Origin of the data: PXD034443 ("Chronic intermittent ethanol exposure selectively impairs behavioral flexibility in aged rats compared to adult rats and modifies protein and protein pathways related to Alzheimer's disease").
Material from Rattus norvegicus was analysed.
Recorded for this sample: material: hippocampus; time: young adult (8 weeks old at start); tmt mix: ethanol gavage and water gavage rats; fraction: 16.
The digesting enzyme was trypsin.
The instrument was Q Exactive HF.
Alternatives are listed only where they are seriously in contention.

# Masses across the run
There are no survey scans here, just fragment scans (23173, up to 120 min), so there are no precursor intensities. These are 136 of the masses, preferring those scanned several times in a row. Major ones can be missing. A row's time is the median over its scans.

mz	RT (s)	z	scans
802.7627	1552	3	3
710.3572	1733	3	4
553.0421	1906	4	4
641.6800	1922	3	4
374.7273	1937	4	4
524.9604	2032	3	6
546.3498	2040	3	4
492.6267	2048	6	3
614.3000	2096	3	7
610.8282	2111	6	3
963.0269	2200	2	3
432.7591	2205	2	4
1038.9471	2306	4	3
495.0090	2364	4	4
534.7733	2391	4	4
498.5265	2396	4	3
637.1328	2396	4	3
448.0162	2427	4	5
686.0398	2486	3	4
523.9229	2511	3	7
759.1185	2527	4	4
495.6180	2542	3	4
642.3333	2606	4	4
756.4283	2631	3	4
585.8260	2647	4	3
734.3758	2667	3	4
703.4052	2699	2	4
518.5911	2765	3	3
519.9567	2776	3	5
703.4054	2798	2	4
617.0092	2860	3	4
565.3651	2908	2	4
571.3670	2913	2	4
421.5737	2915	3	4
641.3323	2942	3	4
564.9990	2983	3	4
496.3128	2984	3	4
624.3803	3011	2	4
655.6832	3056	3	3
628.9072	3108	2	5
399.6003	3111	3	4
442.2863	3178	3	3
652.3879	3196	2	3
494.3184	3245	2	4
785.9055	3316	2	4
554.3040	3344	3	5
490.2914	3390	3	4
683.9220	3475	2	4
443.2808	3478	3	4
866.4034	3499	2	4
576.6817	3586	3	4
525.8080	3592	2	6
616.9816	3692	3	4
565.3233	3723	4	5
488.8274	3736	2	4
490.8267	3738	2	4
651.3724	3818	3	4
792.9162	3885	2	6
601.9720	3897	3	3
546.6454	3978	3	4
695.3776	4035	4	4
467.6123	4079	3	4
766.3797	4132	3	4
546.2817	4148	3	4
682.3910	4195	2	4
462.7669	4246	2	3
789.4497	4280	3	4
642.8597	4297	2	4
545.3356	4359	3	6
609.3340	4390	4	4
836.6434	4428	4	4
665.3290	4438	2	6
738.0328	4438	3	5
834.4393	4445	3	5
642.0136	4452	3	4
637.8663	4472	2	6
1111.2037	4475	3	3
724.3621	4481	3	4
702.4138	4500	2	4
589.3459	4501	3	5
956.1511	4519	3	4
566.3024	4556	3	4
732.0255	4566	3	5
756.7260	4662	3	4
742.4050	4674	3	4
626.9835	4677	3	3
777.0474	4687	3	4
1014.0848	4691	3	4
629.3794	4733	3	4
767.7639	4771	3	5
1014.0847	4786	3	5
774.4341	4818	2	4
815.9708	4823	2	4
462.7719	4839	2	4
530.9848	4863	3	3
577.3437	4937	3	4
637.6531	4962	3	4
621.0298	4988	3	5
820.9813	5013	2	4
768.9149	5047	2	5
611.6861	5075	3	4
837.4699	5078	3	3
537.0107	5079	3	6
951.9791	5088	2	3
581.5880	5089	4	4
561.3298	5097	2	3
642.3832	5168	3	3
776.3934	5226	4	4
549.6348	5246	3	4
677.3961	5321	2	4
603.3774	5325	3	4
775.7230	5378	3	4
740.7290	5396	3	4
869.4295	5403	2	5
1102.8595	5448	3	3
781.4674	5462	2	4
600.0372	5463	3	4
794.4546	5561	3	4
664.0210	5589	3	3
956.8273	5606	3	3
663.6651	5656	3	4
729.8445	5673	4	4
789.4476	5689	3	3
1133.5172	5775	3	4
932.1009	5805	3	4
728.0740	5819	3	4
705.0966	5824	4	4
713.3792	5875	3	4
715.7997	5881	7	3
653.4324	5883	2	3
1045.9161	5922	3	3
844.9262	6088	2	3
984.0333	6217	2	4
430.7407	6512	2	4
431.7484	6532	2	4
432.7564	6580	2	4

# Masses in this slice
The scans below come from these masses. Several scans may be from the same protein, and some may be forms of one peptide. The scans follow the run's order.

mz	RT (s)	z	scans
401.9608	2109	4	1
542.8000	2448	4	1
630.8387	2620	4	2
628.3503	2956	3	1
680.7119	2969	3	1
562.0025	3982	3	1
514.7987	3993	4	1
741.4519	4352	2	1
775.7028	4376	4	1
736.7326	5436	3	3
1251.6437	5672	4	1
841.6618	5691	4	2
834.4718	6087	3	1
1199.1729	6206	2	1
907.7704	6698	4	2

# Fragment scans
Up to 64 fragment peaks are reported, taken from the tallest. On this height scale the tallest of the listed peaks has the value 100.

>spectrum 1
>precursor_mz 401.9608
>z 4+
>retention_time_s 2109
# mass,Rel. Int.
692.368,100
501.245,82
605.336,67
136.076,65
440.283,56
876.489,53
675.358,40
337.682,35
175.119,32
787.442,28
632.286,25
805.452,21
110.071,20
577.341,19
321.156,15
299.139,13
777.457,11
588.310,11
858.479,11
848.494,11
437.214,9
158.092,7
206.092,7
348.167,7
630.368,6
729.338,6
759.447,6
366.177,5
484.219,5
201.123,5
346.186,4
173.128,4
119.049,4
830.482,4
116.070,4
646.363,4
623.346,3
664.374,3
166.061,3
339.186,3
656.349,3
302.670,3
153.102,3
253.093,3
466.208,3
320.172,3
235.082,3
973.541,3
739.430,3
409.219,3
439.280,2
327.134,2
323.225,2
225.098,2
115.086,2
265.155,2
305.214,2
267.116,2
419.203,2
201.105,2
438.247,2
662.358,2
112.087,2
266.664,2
Best candidate: (tmtpro)-YHSLAPMYYR, confident, 99%
From: small monomeric GTPase (Rab5c, F7ERX6)
Matched peaks: 175.12 [y1] | 501.25 [y3] | 632.29 [y4] | 729.34 [y5] | 605.34 [b2] | 692.37 [b3] | 805.45 [b4] | 876.49 [b5] | 973.54 [b6] | 158.09 [y1-NH3] | 320.17 [y2-H2O] | 321.16 [y2-NH3] | 484.22 [y3-NH3] | 337.68 [b3-H2O^2] | 787.44 [b4-H2O] | 858.48 [b5-H2O] | 440.28 [a1] | 577.34 [a2] | 664.37 [a3] | 777.46 [a4] | 848.49 [a5] | 173.13 [int SL-CO] | 201.12 [int SL] | 225.10 [int HS] | 299.14 [int YY-CO] | 327.13 [int YY] | 409.22 [int HSLA] | 110.07 [Imm-H] | 112.09 [Imm-R-NH3] | 136.08 [Imm-Y] | 305.21 [intact tag]

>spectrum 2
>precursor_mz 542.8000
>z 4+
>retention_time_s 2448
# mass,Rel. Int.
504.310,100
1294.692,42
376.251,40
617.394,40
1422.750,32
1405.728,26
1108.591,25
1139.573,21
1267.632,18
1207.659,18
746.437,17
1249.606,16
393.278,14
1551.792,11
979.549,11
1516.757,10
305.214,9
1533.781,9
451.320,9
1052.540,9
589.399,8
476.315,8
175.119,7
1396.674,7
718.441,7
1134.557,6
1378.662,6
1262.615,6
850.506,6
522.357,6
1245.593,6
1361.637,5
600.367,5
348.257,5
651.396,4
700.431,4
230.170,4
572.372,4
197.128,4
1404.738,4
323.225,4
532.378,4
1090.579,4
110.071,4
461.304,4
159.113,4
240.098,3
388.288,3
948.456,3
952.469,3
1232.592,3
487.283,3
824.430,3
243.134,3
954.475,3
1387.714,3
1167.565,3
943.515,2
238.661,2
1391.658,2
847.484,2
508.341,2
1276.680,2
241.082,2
Best candidate: (tmtpro)-AQLEQSVEENK(tmtpro)ER, confident, 99%
From: Neurabin-2 (Ppp1r9b, O35274)
Matched peaks: 175.12 [y1] | 850.51 [y4] | 979.55 [y5] | 1108.59 [y6] | 1207.66 [y7] | 1294.69 [y8] | 1422.75 [y9] | 1551.79 [y10] | 376.25 [b1] | 504.31 [b2] | 617.39 [b3] | 746.44 [b4] | 1090.58 [y6-H2O] | 1276.68 [y8-H2O] | 1404.74 [y9-H2O] | 1405.73 [y9-NH3] | 1533.78 [y10-H2O] | 824.43 [y11-NH3^2] | 487.28 [b2-NH3] | 600.37 [b3-NH3] | 943.52 [b6-H2O] | 348.26 [a1] | 476.32 [a2] | 589.40 [a3] | 718.44 [a4] | 243.13 [int LE] | 305.21 [intact tag]

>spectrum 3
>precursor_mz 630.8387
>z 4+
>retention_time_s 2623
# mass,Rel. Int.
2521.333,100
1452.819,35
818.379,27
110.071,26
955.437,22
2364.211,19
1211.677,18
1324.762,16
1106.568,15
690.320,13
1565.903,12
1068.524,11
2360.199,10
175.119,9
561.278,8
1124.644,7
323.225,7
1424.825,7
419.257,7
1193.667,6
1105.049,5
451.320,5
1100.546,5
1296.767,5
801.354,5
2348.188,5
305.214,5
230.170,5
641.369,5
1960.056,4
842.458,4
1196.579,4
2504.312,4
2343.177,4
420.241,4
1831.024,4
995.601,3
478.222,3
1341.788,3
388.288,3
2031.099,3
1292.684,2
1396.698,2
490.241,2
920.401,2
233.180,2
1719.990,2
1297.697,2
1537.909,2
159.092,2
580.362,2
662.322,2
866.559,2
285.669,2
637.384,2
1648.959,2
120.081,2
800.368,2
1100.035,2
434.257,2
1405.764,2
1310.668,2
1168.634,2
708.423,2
Best candidate: (tmtpro)-EK(tmtpro)EESLQLHQEAWER, confident, 99%
From: UPF2, regulator of nonsense mediated mRNA decay (Upf2, A0ABK0L3P4)
Matched peaks: 175.12 [y1] | 490.24 [y3] | 561.28 [y4] | 690.32 [y5] | 818.38 [y6] | 955.44 [y7] | 478.22 [y7^2] | 1068.52 [y8] | 1196.58 [y9] | 1396.70 [y11] | 434.26 [b1] | 866.56 [b2] | 995.60 [b3] | 1124.64 [b4] | 1211.68 [b5] | 1324.76 [b6] | 1452.82 [b7] | 1565.90 [b8] | 1831.02 [b10] | 1960.06 [b11] | 2031.10 [b12] | 800.37 [y6-H2O] | 801.35 [y6-NH3] | 1193.67 [b5-H2O] | 1296.77 [a6] | 1424.83 [a7] | 1537.91 [a8] | 110.07 [Imm-H] | 159.09 [Imm-W] | 305.21 [intact tag]

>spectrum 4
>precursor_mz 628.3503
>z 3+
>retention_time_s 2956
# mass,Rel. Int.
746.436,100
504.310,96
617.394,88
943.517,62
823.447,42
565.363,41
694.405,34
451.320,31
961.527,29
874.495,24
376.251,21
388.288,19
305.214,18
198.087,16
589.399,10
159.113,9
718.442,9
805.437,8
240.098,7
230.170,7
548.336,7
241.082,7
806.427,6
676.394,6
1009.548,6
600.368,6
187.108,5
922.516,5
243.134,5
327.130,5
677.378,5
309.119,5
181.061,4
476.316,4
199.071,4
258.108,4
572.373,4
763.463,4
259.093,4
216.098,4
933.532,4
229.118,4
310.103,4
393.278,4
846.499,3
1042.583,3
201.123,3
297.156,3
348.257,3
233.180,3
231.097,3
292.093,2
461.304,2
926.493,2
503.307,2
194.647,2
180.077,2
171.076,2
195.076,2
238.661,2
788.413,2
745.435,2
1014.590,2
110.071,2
Against scan 2, this peptide measures about 285.14 Da lighter. Shared peaks include that scan's b1, b2, b3 and b4. Shifted by that mass: that scan's y4 to 565.36 (y2 here), y5 to 694.41 (y3 here), y6 to 823.45 (y4 here), y7 to 922.52 (y5 here), y8 to 1009.55 (y6 here).
Best candidate: (tmtpro)-AQLEQSVEENK(tmtpro), confident, 99%
From: Neurabin-2 (Ppp1r9b, O35274)
Matched peaks: 451.32 [y1] | 565.36 [y2] | 694.41 [y3] | 823.45 [y4] | 922.52 [y5] | 1009.55 [y6] | 376.25 [b1] | 504.31 [b2] | 617.39 [b3] | 746.44 [b4] | 874.50 [b5] | 961.53 [b6] | 548.34 [y2-NH3] | 676.39 [y3-H2O] | 677.38 [y3-NH3] | 805.44 [y4-H2O] | 806.43 [y4-NH3] | 600.37 [b3-NH3] | 943.52 [b6-H2O] | 1042.58 [b7-H2O] | 348.26 [a1] | 476.32 [a2] | 589.40 [a3] | 718.44 [a4] | 846.50 [a5] | 933.53 [a6] | 159.11 [int SV-CO] | 187.11 [int SV] | 198.09 [int QS-H2O] | 201.12 [int VE-CO] | 216.10 [int QS] | 229.12 [int VE] | 231.10 [int EE-CO] | 240.10 [int EQ-H2O] | 241.08 [int EE-H2O] | 243.13 [int LE] | 258.11 [int EQ] | 259.09 [int EE] | 305.21 [intact tag]

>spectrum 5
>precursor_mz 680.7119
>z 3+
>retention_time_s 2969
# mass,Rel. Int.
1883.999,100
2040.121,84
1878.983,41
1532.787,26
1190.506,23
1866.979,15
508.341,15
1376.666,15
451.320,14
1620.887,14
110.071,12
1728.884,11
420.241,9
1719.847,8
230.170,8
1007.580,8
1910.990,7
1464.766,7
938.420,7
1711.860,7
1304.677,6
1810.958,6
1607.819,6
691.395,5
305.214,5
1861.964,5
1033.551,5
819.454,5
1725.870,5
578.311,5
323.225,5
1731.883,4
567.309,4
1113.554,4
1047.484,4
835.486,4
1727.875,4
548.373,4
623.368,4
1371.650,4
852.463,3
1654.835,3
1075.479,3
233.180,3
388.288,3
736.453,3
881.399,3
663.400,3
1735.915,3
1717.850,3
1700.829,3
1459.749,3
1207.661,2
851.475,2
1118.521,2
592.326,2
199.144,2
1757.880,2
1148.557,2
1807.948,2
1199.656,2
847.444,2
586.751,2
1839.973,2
Best candidate: (tmtpro)-DTGIQVDRDLDGK(tmtpro), confident, 99%
From: Nitric oxide synthase 1 (Nos1, P29476)
Matched peaks: 451.32 [y1] | 508.34 [y2] | 623.37 [y3] | 736.45 [y4] | 851.48 [y5] | 1007.58 [y6] | 1620.89 [y12] | 420.24 [b1] | 578.31 [b3] | 691.40 [b4] | 819.45 [b5] | 1033.55 [b7] | 1304.68 [b9] | 1532.79 [b11] | 663.40 [a4] | 2040.12 [parent] | 305.21 [intact tag]

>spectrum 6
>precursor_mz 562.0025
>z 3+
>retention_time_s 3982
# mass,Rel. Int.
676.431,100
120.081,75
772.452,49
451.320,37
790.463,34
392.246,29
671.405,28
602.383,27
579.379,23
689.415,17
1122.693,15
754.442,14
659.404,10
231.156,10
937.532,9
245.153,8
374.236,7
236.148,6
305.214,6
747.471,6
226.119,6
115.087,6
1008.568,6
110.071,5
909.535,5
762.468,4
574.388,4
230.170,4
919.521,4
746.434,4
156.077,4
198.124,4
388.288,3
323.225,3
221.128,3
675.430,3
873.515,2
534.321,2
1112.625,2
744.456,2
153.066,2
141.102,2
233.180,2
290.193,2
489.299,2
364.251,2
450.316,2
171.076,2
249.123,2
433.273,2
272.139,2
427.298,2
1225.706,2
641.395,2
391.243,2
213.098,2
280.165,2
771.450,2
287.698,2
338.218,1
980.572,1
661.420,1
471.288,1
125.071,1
Best candidate: (tmtpro)-SPLSTFAPQK(tmtpro), confident, 99%
From: Protocadherin 9 (Pcdh9, A0A8I5ZK96)
Matched peaks: 451.32 [y1] | 579.38 [y2] | 290.19 [y2^2] | 676.43 [y3] | 747.47 [y4] | 374.24 [y4^2] | 392.25 [b1] | 489.30 [b2] | 602.38 [b3] | 689.42 [b4] | 790.46 [b5] | 937.53 [b6] | 1008.57 [b7] | 659.40 [y3-NH3] | 471.29 [b2-H2O] | 671.41 [b4-H2O] | 772.45 [b5-H2O] | 919.52 [b6-H2O] | 364.25 [a1] | 574.39 [a3] | 661.42 [a4] | 762.47 [a5] | 909.54 [a6] | 980.57 [a7] | 198.12 [int PQ-CO] | 221.13 [int TF-CO] | 226.12 [int PQ] | 249.12 [int TF] | 120.08 [Imm-F] | 305.21 [intact tag]

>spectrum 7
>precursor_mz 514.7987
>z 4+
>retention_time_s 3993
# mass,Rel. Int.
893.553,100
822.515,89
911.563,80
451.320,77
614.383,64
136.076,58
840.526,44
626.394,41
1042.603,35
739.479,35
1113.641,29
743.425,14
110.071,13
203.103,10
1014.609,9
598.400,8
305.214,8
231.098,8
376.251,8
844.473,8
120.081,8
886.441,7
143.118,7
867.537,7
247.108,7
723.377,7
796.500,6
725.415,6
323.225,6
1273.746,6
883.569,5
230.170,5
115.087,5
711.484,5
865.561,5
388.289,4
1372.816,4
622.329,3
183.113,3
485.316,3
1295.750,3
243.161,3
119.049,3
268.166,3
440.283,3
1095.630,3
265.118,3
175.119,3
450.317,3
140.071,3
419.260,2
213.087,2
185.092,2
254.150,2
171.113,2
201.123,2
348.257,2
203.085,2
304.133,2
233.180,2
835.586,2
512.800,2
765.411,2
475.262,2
Best candidate: (tmtpro)-AHILTAMAVTEYK(tmtpro), confident, 99%
From: SKI3 subunit of superkiller complex (Skic3, D3ZL50)
Matched peaks: 451.32 [y1] | 614.38 [y2] | 743.43 [y3] | 844.47 [y4] | 376.25 [b1] | 626.39 [b3] | 739.48 [b4] | 840.53 [b5] | 911.56 [b6] | 1042.60 [b7] | 1113.64 [b8] | 725.42 [y3-H2O] | 822.52 [b5-H2O] | 893.55 [b6-H2O] | 512.80 [b7-H2O^2] | 1095.63 [b8-H2O] | 1295.75 [b10-H2O] | 348.26 [a1] | 485.32 [a2] | 598.40 [a3] | 711.48 [a4] | 883.57 [a6] | 1014.61 [a7] | 143.12 [int AV-CO] | 171.11 [int AV] | 183.11 [int VT-H2O] | 201.12 [int VT] | 203.09 [int AM] | 203.10 [int TE-CO] | 213.09 [int TE-H2O] | 231.10 [int TE] | 304.13 [int TAM] | 110.07 [Imm-H] | 136.08 [Imm-Y] | 305.21 [intact tag]

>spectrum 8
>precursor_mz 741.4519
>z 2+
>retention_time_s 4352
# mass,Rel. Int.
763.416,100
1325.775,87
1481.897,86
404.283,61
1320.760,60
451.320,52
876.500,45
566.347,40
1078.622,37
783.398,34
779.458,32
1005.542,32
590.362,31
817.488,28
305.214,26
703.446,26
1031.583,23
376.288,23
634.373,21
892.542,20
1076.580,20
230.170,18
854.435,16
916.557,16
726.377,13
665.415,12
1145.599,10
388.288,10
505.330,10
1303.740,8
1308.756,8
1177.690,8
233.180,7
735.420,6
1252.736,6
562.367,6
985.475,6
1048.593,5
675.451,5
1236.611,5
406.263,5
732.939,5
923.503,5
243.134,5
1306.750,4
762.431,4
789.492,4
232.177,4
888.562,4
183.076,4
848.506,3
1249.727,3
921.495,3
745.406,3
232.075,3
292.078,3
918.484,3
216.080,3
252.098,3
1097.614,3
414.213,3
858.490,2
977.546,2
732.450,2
Best candidate: (tmtpro)-VWLNVDK(tmtpro), confident, 99%
From: Inositol polyphosphate-4-phosphatase type I A (Inpp4a, Q62784)
Matched peaks: 451.32 [y1] | 566.35 [y2] | 665.42 [y3] | 779.46 [y4] | 892.54 [y5] | 1078.62 [y6] | 404.28 [b1] | 590.36 [b2] | 703.45 [b3] | 817.49 [b4] | 916.56 [b5] | 1031.58 [b6] | 762.43 [y4-NH3] | 376.29 [a1] | 562.37 [a2] | 675.45 [a3] | 789.49 [a4] | 888.56 [a5] | 732.45 [parent-H2O^2] | 732.94 [parent-NH3^2] | 1481.90 [parent] | 414.21 [int WLN] | 305.21 [intact tag]
Apparently also in the isolation window: (tmtpro)-TVEEIEAC(cam)MAGC(cam)DK(tmtpro), charge 3, m/z 741.03; its peaks: 505.33 [b2] | 634.37 [b3] | 726.38 [y3] | 763.42 [b4] | 783.40 [y4] | 854.44 [y5] | 876.50 [b5] | 985.48 [y6] | 1005.54 [b6] | 1076.58 [b7] | 1236.61 [b8]

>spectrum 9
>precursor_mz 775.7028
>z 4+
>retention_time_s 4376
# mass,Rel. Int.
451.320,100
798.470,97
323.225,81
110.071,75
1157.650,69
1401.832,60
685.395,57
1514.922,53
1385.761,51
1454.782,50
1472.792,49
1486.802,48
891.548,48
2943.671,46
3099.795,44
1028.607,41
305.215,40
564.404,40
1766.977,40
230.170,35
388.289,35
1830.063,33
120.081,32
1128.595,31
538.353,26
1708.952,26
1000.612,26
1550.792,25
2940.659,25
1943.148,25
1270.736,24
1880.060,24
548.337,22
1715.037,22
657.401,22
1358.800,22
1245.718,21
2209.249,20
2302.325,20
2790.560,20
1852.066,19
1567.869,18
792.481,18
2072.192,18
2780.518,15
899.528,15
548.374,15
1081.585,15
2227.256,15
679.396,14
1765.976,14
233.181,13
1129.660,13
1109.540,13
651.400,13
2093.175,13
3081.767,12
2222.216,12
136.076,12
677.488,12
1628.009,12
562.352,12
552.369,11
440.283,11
Best candidate: (tmtpro)-LSSSIVHEIDSILGNK(tmtpro)PYSK(tmtpro), confident, 99%
From: Voltage-gated potassium channel subunit beta-2 (Kcnab2, P62483)
Matched peaks: 451.32 [y1] | 538.35 [y2] | 798.47 [y4] | 1401.83 [y7] | 1514.92 [y8] | 1628.01 [y9] | 1715.04 [y10] | 1830.06 [y11] | 1943.15 [y12] | 2072.19 [y13] | 2209.25 [y14] | 679.40 [b4] | 792.48 [b5] | 891.55 [b6] | 1028.61 [b7] | 1157.65 [b8] | 1270.74 [b9] | 1385.76 [b10] | 1472.79 [b11] | 2302.33 [b16] | 1245.72 [y17-H2O^2] | 1454.78 [b11-H2O] | 1567.87 [b12-H2O] | 651.40 [a4] | 1000.61 [a7] | 1129.66 [a8] | 3099.80 [parent] | 110.07 [Imm-H] | 136.08 [Imm-Y] | 305.22 [intact tag]

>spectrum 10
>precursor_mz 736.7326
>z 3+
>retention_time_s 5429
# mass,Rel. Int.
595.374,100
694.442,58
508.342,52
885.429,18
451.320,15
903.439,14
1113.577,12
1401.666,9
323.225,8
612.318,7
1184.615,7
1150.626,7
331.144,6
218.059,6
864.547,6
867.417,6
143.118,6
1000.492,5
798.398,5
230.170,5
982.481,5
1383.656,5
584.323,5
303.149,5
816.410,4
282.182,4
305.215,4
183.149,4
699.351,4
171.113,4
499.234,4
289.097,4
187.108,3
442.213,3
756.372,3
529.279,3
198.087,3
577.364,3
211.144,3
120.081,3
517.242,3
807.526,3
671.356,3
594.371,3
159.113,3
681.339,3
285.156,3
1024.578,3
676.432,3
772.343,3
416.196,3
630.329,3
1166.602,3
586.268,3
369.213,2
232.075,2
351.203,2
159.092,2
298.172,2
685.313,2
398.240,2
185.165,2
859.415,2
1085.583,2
Best candidate: IGVGAMTWSPLAC(cam)GIVSGK(tmtpro), confident, 99%
From: Voltage-gated potassium channel subunit beta-2 (Kcnab2, P62483)
Matched peaks: 451.32 [y1] | 508.34 [y2] | 595.37 [y3] | 694.44 [y4] | 807.53 [y5] | 864.55 [y6] | 1024.58 [y7] | 171.11 [b2] | 398.24 [b5] | 529.28 [b6] | 630.33 [b7] | 816.41 [b8] | 903.44 [b9] | 1000.49 [b10] | 1113.58 [b11] | 1184.62 [b12] | 1401.67 [b14] | 577.36 [y3-H2O] | 676.43 [y4-H2O] | 612.32 [b7-H2O] | 798.40 [b8-H2O] | 885.43 [b9-H2O] | 982.48 [b10-H2O] | 1166.60 [b12-H2O] | 1383.66 [b14-H2O] | 143.12 [a2] | 1085.58 [a11] | 159.11 [int VS-CO] | 183.15 [int PL-CO] | 187.11 [int VS] | 211.14 [int PL] | 218.06 [int C(cam)G] | 232.08 [int AC(cam)] | 282.18 [int PLA] | 285.16 [int GVGA] | 289.10 [int AC(cam)G] | 331.14 [int C(cam)GI] | 369.21 [int SPLA] | 442.21 [int PLAC(cam)] | 499.23 [int PLAC(cam)G] | 159.09 [Imm-W] | 305.22 [intact tag]

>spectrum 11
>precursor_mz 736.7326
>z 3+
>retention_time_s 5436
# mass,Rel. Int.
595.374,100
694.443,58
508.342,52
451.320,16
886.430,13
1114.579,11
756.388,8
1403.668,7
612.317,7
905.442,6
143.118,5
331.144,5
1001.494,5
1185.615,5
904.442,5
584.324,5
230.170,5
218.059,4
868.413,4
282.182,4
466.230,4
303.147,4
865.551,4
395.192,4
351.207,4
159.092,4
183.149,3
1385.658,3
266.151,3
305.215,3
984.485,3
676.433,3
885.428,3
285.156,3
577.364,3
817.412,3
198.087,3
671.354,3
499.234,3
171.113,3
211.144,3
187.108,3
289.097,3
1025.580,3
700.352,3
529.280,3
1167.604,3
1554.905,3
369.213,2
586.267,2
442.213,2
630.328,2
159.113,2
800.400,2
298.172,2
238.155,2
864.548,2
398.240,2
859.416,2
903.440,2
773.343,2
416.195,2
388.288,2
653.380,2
Same precursor as scan 10 and at about the same time. The peaks in common include that scan's b6, b7, b9, y1, y2, y3, y4 and y6.
Best candidate: IGVGAMTWSPLAC(cam)GIVSGK(tmtpro), confident, 99%
From: Voltage-gated potassium channel subunit beta-2 (Kcnab2, P62483)
Matched peaks: 451.32 [y1] | 508.34 [y2] | 595.37 [y3] | 694.44 [y4] | 864.55 [y6] | 653.38 [y10^2] | 171.11 [b2] | 398.24 [b5] | 529.28 [b6] | 630.33 [b7] | 903.44 [b9] | 577.36 [y3-H2O] | 676.43 [y4-H2O] | 612.32 [b7-H2O] | 885.43 [b9-H2O] | 143.12 [a2] | 159.11 [int VS-CO] | 183.15 [int PL-CO] | 187.11 [int VS] | 211.14 [int PL] | 218.06 [int C(cam)G] | 282.18 [int PLA] | 285.16 [int GVGA] | 289.10 [int AC(cam)G] | 331.14 [int C(cam)GI] | 369.21 [int SPLA] | 442.21 [int PLAC(cam)] | 499.23 [int PLAC(cam)G] | 159.09 [Imm-W] | 305.22 [intact tag]

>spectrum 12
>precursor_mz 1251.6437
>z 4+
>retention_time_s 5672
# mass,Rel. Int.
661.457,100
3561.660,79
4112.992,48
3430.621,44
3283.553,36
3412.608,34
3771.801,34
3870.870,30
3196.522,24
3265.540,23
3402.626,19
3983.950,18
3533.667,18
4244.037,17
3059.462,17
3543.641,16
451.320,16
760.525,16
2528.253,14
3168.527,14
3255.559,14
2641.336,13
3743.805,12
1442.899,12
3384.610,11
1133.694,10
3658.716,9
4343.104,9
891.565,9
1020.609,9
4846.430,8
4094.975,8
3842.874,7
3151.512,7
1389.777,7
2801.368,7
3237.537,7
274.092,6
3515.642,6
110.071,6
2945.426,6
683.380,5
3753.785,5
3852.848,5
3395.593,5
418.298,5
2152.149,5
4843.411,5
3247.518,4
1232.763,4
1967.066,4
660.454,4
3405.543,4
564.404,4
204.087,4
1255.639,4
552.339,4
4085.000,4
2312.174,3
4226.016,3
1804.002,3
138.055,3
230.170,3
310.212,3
Best candidate: (tmtpro)-LNQATVTSNRPGLFYGQC(cam)SEIC(cam)GSNHSFMPIVLEMVPLK(tmtpro), confident, 99%
From: Cytochrome c oxidase subunit 2 (Mt-co2, P00406)
Matched peaks: 451.32 [y1] | 564.40 [y2] | 661.46 [y3] | 760.53 [y4] | 891.57 [y5] | 1020.61 [y6] | 1133.69 [y7] | 1232.76 [y8] | 1442.90 [y10] | 418.30 [b1] | 1389.78 [b10] | 1804.00 [b14] | 1967.07 [b15] | 2152.15 [b17] | 2312.17 [b18] | 2528.25 [b20] | 2641.34 [b21] | 2801.37 [b22] | 2945.43 [b24] | 3059.46 [b25] | 3196.52 [b26] | 3283.55 [b27] | 3430.62 [b28] | 3561.66 [b29] | 3658.72 [b30] | 3771.80 [b31] | 3870.87 [b32] | 3983.95 [b33] | 4112.99 [b34] | 4244.04 [b35] | 4343.10 [b36] | 3265.54 [b27-H2O] | 3412.61 [b28-H2O] | 3543.64 [b29-H2O] | 3753.79 [b31-H2O] | 3852.85 [b32-H2O] | 4094.98 [b34-H2O] | 4226.02 [b35-H2O] | 3168.53 [a26] | 3255.56 [a27] | 3402.63 [a28] | 3533.67 [a29] | 3743.81 [a31] | 3842.87 [a32] | 4085.00 [a34] | 310.21 [int PIV] | 552.34 [int PIVLE] | 683.38 [int PIVLEM] | 110.07 [Imm-H]

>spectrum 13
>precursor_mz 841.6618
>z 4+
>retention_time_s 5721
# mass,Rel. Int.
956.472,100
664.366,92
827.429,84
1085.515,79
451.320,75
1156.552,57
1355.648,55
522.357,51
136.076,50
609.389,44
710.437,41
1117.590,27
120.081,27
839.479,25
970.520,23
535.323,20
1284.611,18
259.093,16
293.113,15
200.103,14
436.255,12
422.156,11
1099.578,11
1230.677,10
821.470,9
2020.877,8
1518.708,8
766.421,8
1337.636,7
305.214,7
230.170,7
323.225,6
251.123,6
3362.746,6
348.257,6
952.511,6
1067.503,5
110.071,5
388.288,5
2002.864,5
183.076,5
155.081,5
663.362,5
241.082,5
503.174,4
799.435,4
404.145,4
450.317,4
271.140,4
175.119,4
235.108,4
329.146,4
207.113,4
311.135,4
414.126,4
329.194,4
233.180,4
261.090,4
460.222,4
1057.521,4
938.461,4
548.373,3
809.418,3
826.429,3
Best candidate: (tmtpro)-MVEYEEAQAYADDNSLLFMETSAK(tmtpro), confident, 99%
From: a variant or close relative of small monomeric GTPase (Rab5c, F7ERX6)
Matched peaks: 451.32 [y1] | 522.36 [y2] | 609.39 [y3] | 710.44 [y4] | 839.48 [y5] | 970.52 [y6] | 1117.59 [y7] | 1230.68 [y8] | 436.26 [b1] | 535.32 [b2] | 664.37 [b3] | 827.43 [b4] | 956.47 [b5] | 1085.52 [b6] | 1156.55 [b7] | 1284.61 [b8] | 1355.65 [b9] | 1518.71 [b10] | 2020.88 [b15] | 821.47 [y5-H2O] | 952.51 [y6-H2O] | 1099.58 [y7-H2O] | 809.42 [b4-H2O] | 938.46 [b5-H2O] | 1067.50 [b6-H2O] | 1337.64 [b9-H2O] | 2002.86 [b15-H2O] | 799.44 [a4] | 1057.52 [a6] | 200.10 [int AQ] | 207.11 [int AY-CO] | 235.11 [int AY] | 241.08 [int EE-H2O] | 259.09 [int EE] | 261.09 [int ME] | 271.14 [int AQA] | 293.11 [int EY] | 311.14 [int EAQ-H2O] | 329.15 [int EAQ] | 404.15 [int EYE-H2O] | 422.16 [int EYE] | 120.08 [Imm-F] | 136.08 [Imm-Y] | 305.21 [intact tag]

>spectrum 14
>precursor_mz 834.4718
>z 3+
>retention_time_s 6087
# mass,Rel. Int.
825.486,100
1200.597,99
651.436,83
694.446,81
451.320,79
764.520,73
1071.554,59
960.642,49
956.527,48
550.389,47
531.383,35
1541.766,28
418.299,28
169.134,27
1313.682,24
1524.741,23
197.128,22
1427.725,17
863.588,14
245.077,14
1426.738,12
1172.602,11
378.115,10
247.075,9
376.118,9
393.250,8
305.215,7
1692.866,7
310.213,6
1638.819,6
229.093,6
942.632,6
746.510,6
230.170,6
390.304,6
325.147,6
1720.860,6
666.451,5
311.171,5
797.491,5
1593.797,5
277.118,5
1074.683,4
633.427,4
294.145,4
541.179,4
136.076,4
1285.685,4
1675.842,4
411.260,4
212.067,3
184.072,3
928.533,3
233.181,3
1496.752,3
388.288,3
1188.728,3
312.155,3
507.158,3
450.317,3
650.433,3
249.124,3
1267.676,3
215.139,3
Best candidate: (tmtpro)-ILYMMDEINNPVLTVK(tmtpro), confident, 99%
From: Cytochrome c oxidase subunit 2 (Mt-co2, P00406)
Matched peaks: 451.32 [y1] | 550.39 [y2] | 651.44 [y3] | 764.52 [y4] | 863.59 [y5] | 960.64 [y6] | 1074.68 [y7] | 1188.73 [y8] | 418.30 [b1] | 531.38 [b2] | 694.45 [b3] | 825.49 [b4] | 956.53 [b5] | 1071.55 [b6] | 1200.60 [b7] | 1313.68 [b8] | 1427.73 [b9] | 1541.77 [b10] | 1638.82 [b11] | 633.43 [y3-H2O] | 746.51 [y4-H2O] | 942.63 [y6-H2O] | 1524.74 [b10-NH3] | 1720.86 [b12-NH3] | 390.30 [a1] | 666.45 [a3] | 797.49 [a4] | 928.53 [a5] | 1172.60 [a7] | 1285.69 [a8] | 169.13 [int PV-CO] | 197.13 [int PV] | 215.14 [int LT] | 229.09 [int NN] | 245.08 [int DE] | 247.08 [int MD] | 310.21 [int PVL] | 311.17 [int NPV] | 376.12 [int MDE] | 378.12 [int MMD] | 411.26 [int PVLT] | 507.16 [int MMDE] | 541.18 [int YMMD] | 136.08 [Imm-Y] | 305.22 [intact tag]

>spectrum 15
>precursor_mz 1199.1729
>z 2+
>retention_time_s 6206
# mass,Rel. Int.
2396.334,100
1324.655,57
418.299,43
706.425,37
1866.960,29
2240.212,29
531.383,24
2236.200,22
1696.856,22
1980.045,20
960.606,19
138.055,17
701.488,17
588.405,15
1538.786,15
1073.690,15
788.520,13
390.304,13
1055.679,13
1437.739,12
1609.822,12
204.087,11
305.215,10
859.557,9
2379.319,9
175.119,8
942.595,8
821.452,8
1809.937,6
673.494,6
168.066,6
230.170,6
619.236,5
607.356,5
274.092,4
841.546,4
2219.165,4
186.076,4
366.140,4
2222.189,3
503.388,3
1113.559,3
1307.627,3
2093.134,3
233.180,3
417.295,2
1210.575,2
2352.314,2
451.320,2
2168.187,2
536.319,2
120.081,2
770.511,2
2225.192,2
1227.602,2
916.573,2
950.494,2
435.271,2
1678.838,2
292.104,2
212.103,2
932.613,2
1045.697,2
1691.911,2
Best candidate: (tmtpro)-LIGLSATLPNYEDVATFLR, confident, 99%
From: U5 small nuclear ribonucleoprotein 200 kDa helicase (Snrnp200, F1LNJ2)
Matched peaks: 175.12 [y1] | 435.27 [y3] | 536.32 [y4] | 607.36 [y5] | 706.43 [y6] | 821.45 [y7] | 950.49 [y8] | 1113.56 [y9] | 1227.60 [y10] | 1324.66 [y11] | 1437.74 [y12] | 1538.79 [y13] | 1609.82 [y14] | 1696.86 [y15] | 1809.94 [y16] | 1866.96 [y17] | 1980.05 [y18] | 418.30 [b1] | 531.38 [b2] | 588.41 [b3] | 701.49 [b4] | 788.52 [b5] | 859.56 [b6] | 960.61 [b7] | 1073.69 [b8] | 1691.91 [b13] | 1210.58 [y10-NH3] | 1307.63 [y11-NH3] | 1678.84 [y15-H2O] | 770.51 [b5-H2O] | 841.55 [b6-H2O] | 942.60 [b7-H2O] | 1055.68 [b8-H2O] | 390.30 [a1] | 503.39 [a2] | 673.49 [a4] | 932.61 [a7] | 1045.70 [a8] | 212.10 [int PN] | 619.24 [int PNYED] | 120.08 [Imm-F] | 305.22 [intact tag]

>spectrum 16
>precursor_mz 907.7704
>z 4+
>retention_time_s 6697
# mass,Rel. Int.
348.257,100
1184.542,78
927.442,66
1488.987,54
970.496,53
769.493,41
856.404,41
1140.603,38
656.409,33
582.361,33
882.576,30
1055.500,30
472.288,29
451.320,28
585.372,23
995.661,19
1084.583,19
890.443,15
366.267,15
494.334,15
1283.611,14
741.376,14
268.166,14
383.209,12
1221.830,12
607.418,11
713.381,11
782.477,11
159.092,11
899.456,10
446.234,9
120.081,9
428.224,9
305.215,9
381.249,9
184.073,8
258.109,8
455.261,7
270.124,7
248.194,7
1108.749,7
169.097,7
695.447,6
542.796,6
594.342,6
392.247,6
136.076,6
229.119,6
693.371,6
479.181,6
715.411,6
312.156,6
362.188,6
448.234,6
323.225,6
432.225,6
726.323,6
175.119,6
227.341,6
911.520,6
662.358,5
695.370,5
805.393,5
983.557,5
Best candidate: (tmtpro)-TSTM(ox)DAQEVETIWTILPAVILILIALPSLR, confident, 99%
From: Cytochrome c oxidase subunit 2 (Mt-co2, P00406)
Matched peaks: 175.12 [y1] | 472.29 [y4] | 585.37 [y5] | 656.41 [y6] | 769.49 [y7] | 882.58 [y8] | 995.66 [y9] | 1108.75 [y10] | 1221.83 [y11] | 1488.99 [y14] | 594.34 [b3] | 741.38 [b4] | 856.40 [b5] | 927.44 [b6] | 1055.50 [b7] | 1184.54 [b8] | 1283.61 [b9] | 455.26 [y4-NH3] | 713.38 [a4] | 169.10 [int PA] | 229.12 [int EV] | 258.11 [int QE] | 268.17 [int PAV] | 381.25 [int LPAV] | 494.33 [int PAVIL] | 607.42 [int PAVILI] | 159.09 [Imm-W] | 305.22 [intact tag]

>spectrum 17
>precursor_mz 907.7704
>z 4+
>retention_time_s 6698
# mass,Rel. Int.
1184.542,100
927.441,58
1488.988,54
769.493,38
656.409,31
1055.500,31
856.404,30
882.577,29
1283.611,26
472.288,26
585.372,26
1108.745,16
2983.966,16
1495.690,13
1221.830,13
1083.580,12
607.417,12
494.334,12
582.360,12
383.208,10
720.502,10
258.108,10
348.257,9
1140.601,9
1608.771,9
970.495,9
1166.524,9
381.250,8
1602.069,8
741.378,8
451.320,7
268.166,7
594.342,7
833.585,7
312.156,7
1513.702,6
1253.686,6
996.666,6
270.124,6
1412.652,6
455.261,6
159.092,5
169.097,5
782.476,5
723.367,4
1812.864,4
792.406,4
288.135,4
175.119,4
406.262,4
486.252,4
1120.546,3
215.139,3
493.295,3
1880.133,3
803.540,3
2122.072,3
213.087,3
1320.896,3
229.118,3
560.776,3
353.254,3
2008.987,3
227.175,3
Same precursor as scan 16 and at about the same time. Shared peaks include scan 16's y4, y5, y6, y7, y8, y10, y11 and y14.
Best candidate: (tmtpro)-TSTM(ox)DAQEVETIWTILPAVILILIALPSLR, confident, 99%
From: Cytochrome c oxidase subunit 2 (Mt-co2, P00406)
Matched peaks: 175.12 [y1] | 472.29 [y4] | 585.37 [y5] | 656.41 [y6] | 769.49 [y7] | 882.58 [y8] | 1108.75 [y10] | 1221.83 [y11] | 1320.90 [y12] | 1488.99 [y14] | 1602.07 [y15] | 406.26 [b1] | 493.30 [b2] | 594.34 [b3] | 741.38 [b4] | 856.40 [b5] | 927.44 [b6] | 1055.50 [b7] | 1184.54 [b8] | 1283.61 [b9] | 1412.65 [b10] | 1513.70 [b11] | 1812.86 [b13] | 455.26 [y4-NH3] | 723.37 [b4-H2O] | 792.41 [b5-CH4SO] | 1120.55 [b8-CH4SO] | 1166.52 [b8-H2O] | 1495.69 [b11-H2O] | 1608.77 [b12-H2O] | 2008.99 [b15-H2O] | 2122.07 [b16-H2O] | 169.10 [int PA] | 215.14 [int TI] | 227.18 [int IL] | 229.12 [int EV] | 258.11 [int QE] | 268.17 [int PAV] | 270.12 [int WT-H2O] | 288.14 [int WT] | 381.25 [int LPAV] | 494.33 [int PAVIL] | 607.42 [int PAVILI] | 159.09 [Imm-W]

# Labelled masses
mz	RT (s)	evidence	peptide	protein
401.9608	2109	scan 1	(tmtpro)-YHSLAPMYYR	Rab5c
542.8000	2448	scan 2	(tmtpro)-AQLEQSVEENK(tmtpro)ER	Ppp1r9b
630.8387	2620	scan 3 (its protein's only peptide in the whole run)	(tmtpro)-EK(tmtpro)EESLQLHQEAWER	Upf2 (rests on one peptide)
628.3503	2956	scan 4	(tmtpro)-AQLEQSVEENK(tmtpro)	Ppp1r9b
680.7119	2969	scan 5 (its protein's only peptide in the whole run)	(tmtpro)-DTGIQVDRDLDGK(tmtpro)	Nos1 (rests on one peptide)
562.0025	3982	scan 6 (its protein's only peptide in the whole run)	(tmtpro)-SPLSTFAPQK(tmtpro)	Pcdh9 (rests on one peptide)
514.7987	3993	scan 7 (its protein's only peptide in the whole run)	(tmtpro)-AHILTAMAVTEYK(tmtpro)	Skic3 (rests on one peptide)
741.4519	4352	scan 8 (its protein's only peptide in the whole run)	(tmtpro)-VWLNVDK(tmtpro)	Inpp4a (rests on one peptide)
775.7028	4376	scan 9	(tmtpro)-LSSSIVHEIDSILGNK(tmtpro)PYSK(tmtpro)	Kcnab2
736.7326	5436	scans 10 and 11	IGVGAMTWSPLAC(cam)GIVSGK(tmtpro)	Kcnab2
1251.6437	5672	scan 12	(tmtpro)-LNQATVTSNRPGLFYGQC(cam)SEIC(cam)GSNHSFMPIVLEMVPLK(tmtpro)	Mt-co2
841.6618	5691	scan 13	(tmtpro)-MVEYEEAQAYADDNSLLFMETSAK(tmtpro)	a variant or close relative of Rab5c
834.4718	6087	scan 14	(tmtpro)-ILYMMDEINNPVLTVK(tmtpro)	Mt-co2
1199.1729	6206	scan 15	(tmtpro)-LIGLSATLPNYEDVATFLR	Snrnp200
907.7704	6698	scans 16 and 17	(tmtpro)-TSTM(ox)DAQEVETIWTILPAVILILIALPSLR	Mt-co2

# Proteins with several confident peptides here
- Scans 1 and 13: 2 peptides of small monomeric GTPase (Rab5c, F7ERX6) or of its close relatives.
- Scans 2 and 4: 2 peptides of Neurabin-2 (Ppp1r9b, O35274). These scans cover residues 707-719 of its 817 residues.
- Scans 9, 10 and 11: 2 peptides of Voltage-gated potassium channel subunit beta-2 (Kcnab2, P62483). These scans cover residues 236-254 and 343-362 of its 367 residues.
- Scans 12, 14, 16 and 17: 3 peptides of Cytochrome c oxidase subunit 2 (Mt-co2, P00406). These scans cover residues 53-98 and 179-217 of its 227 residues.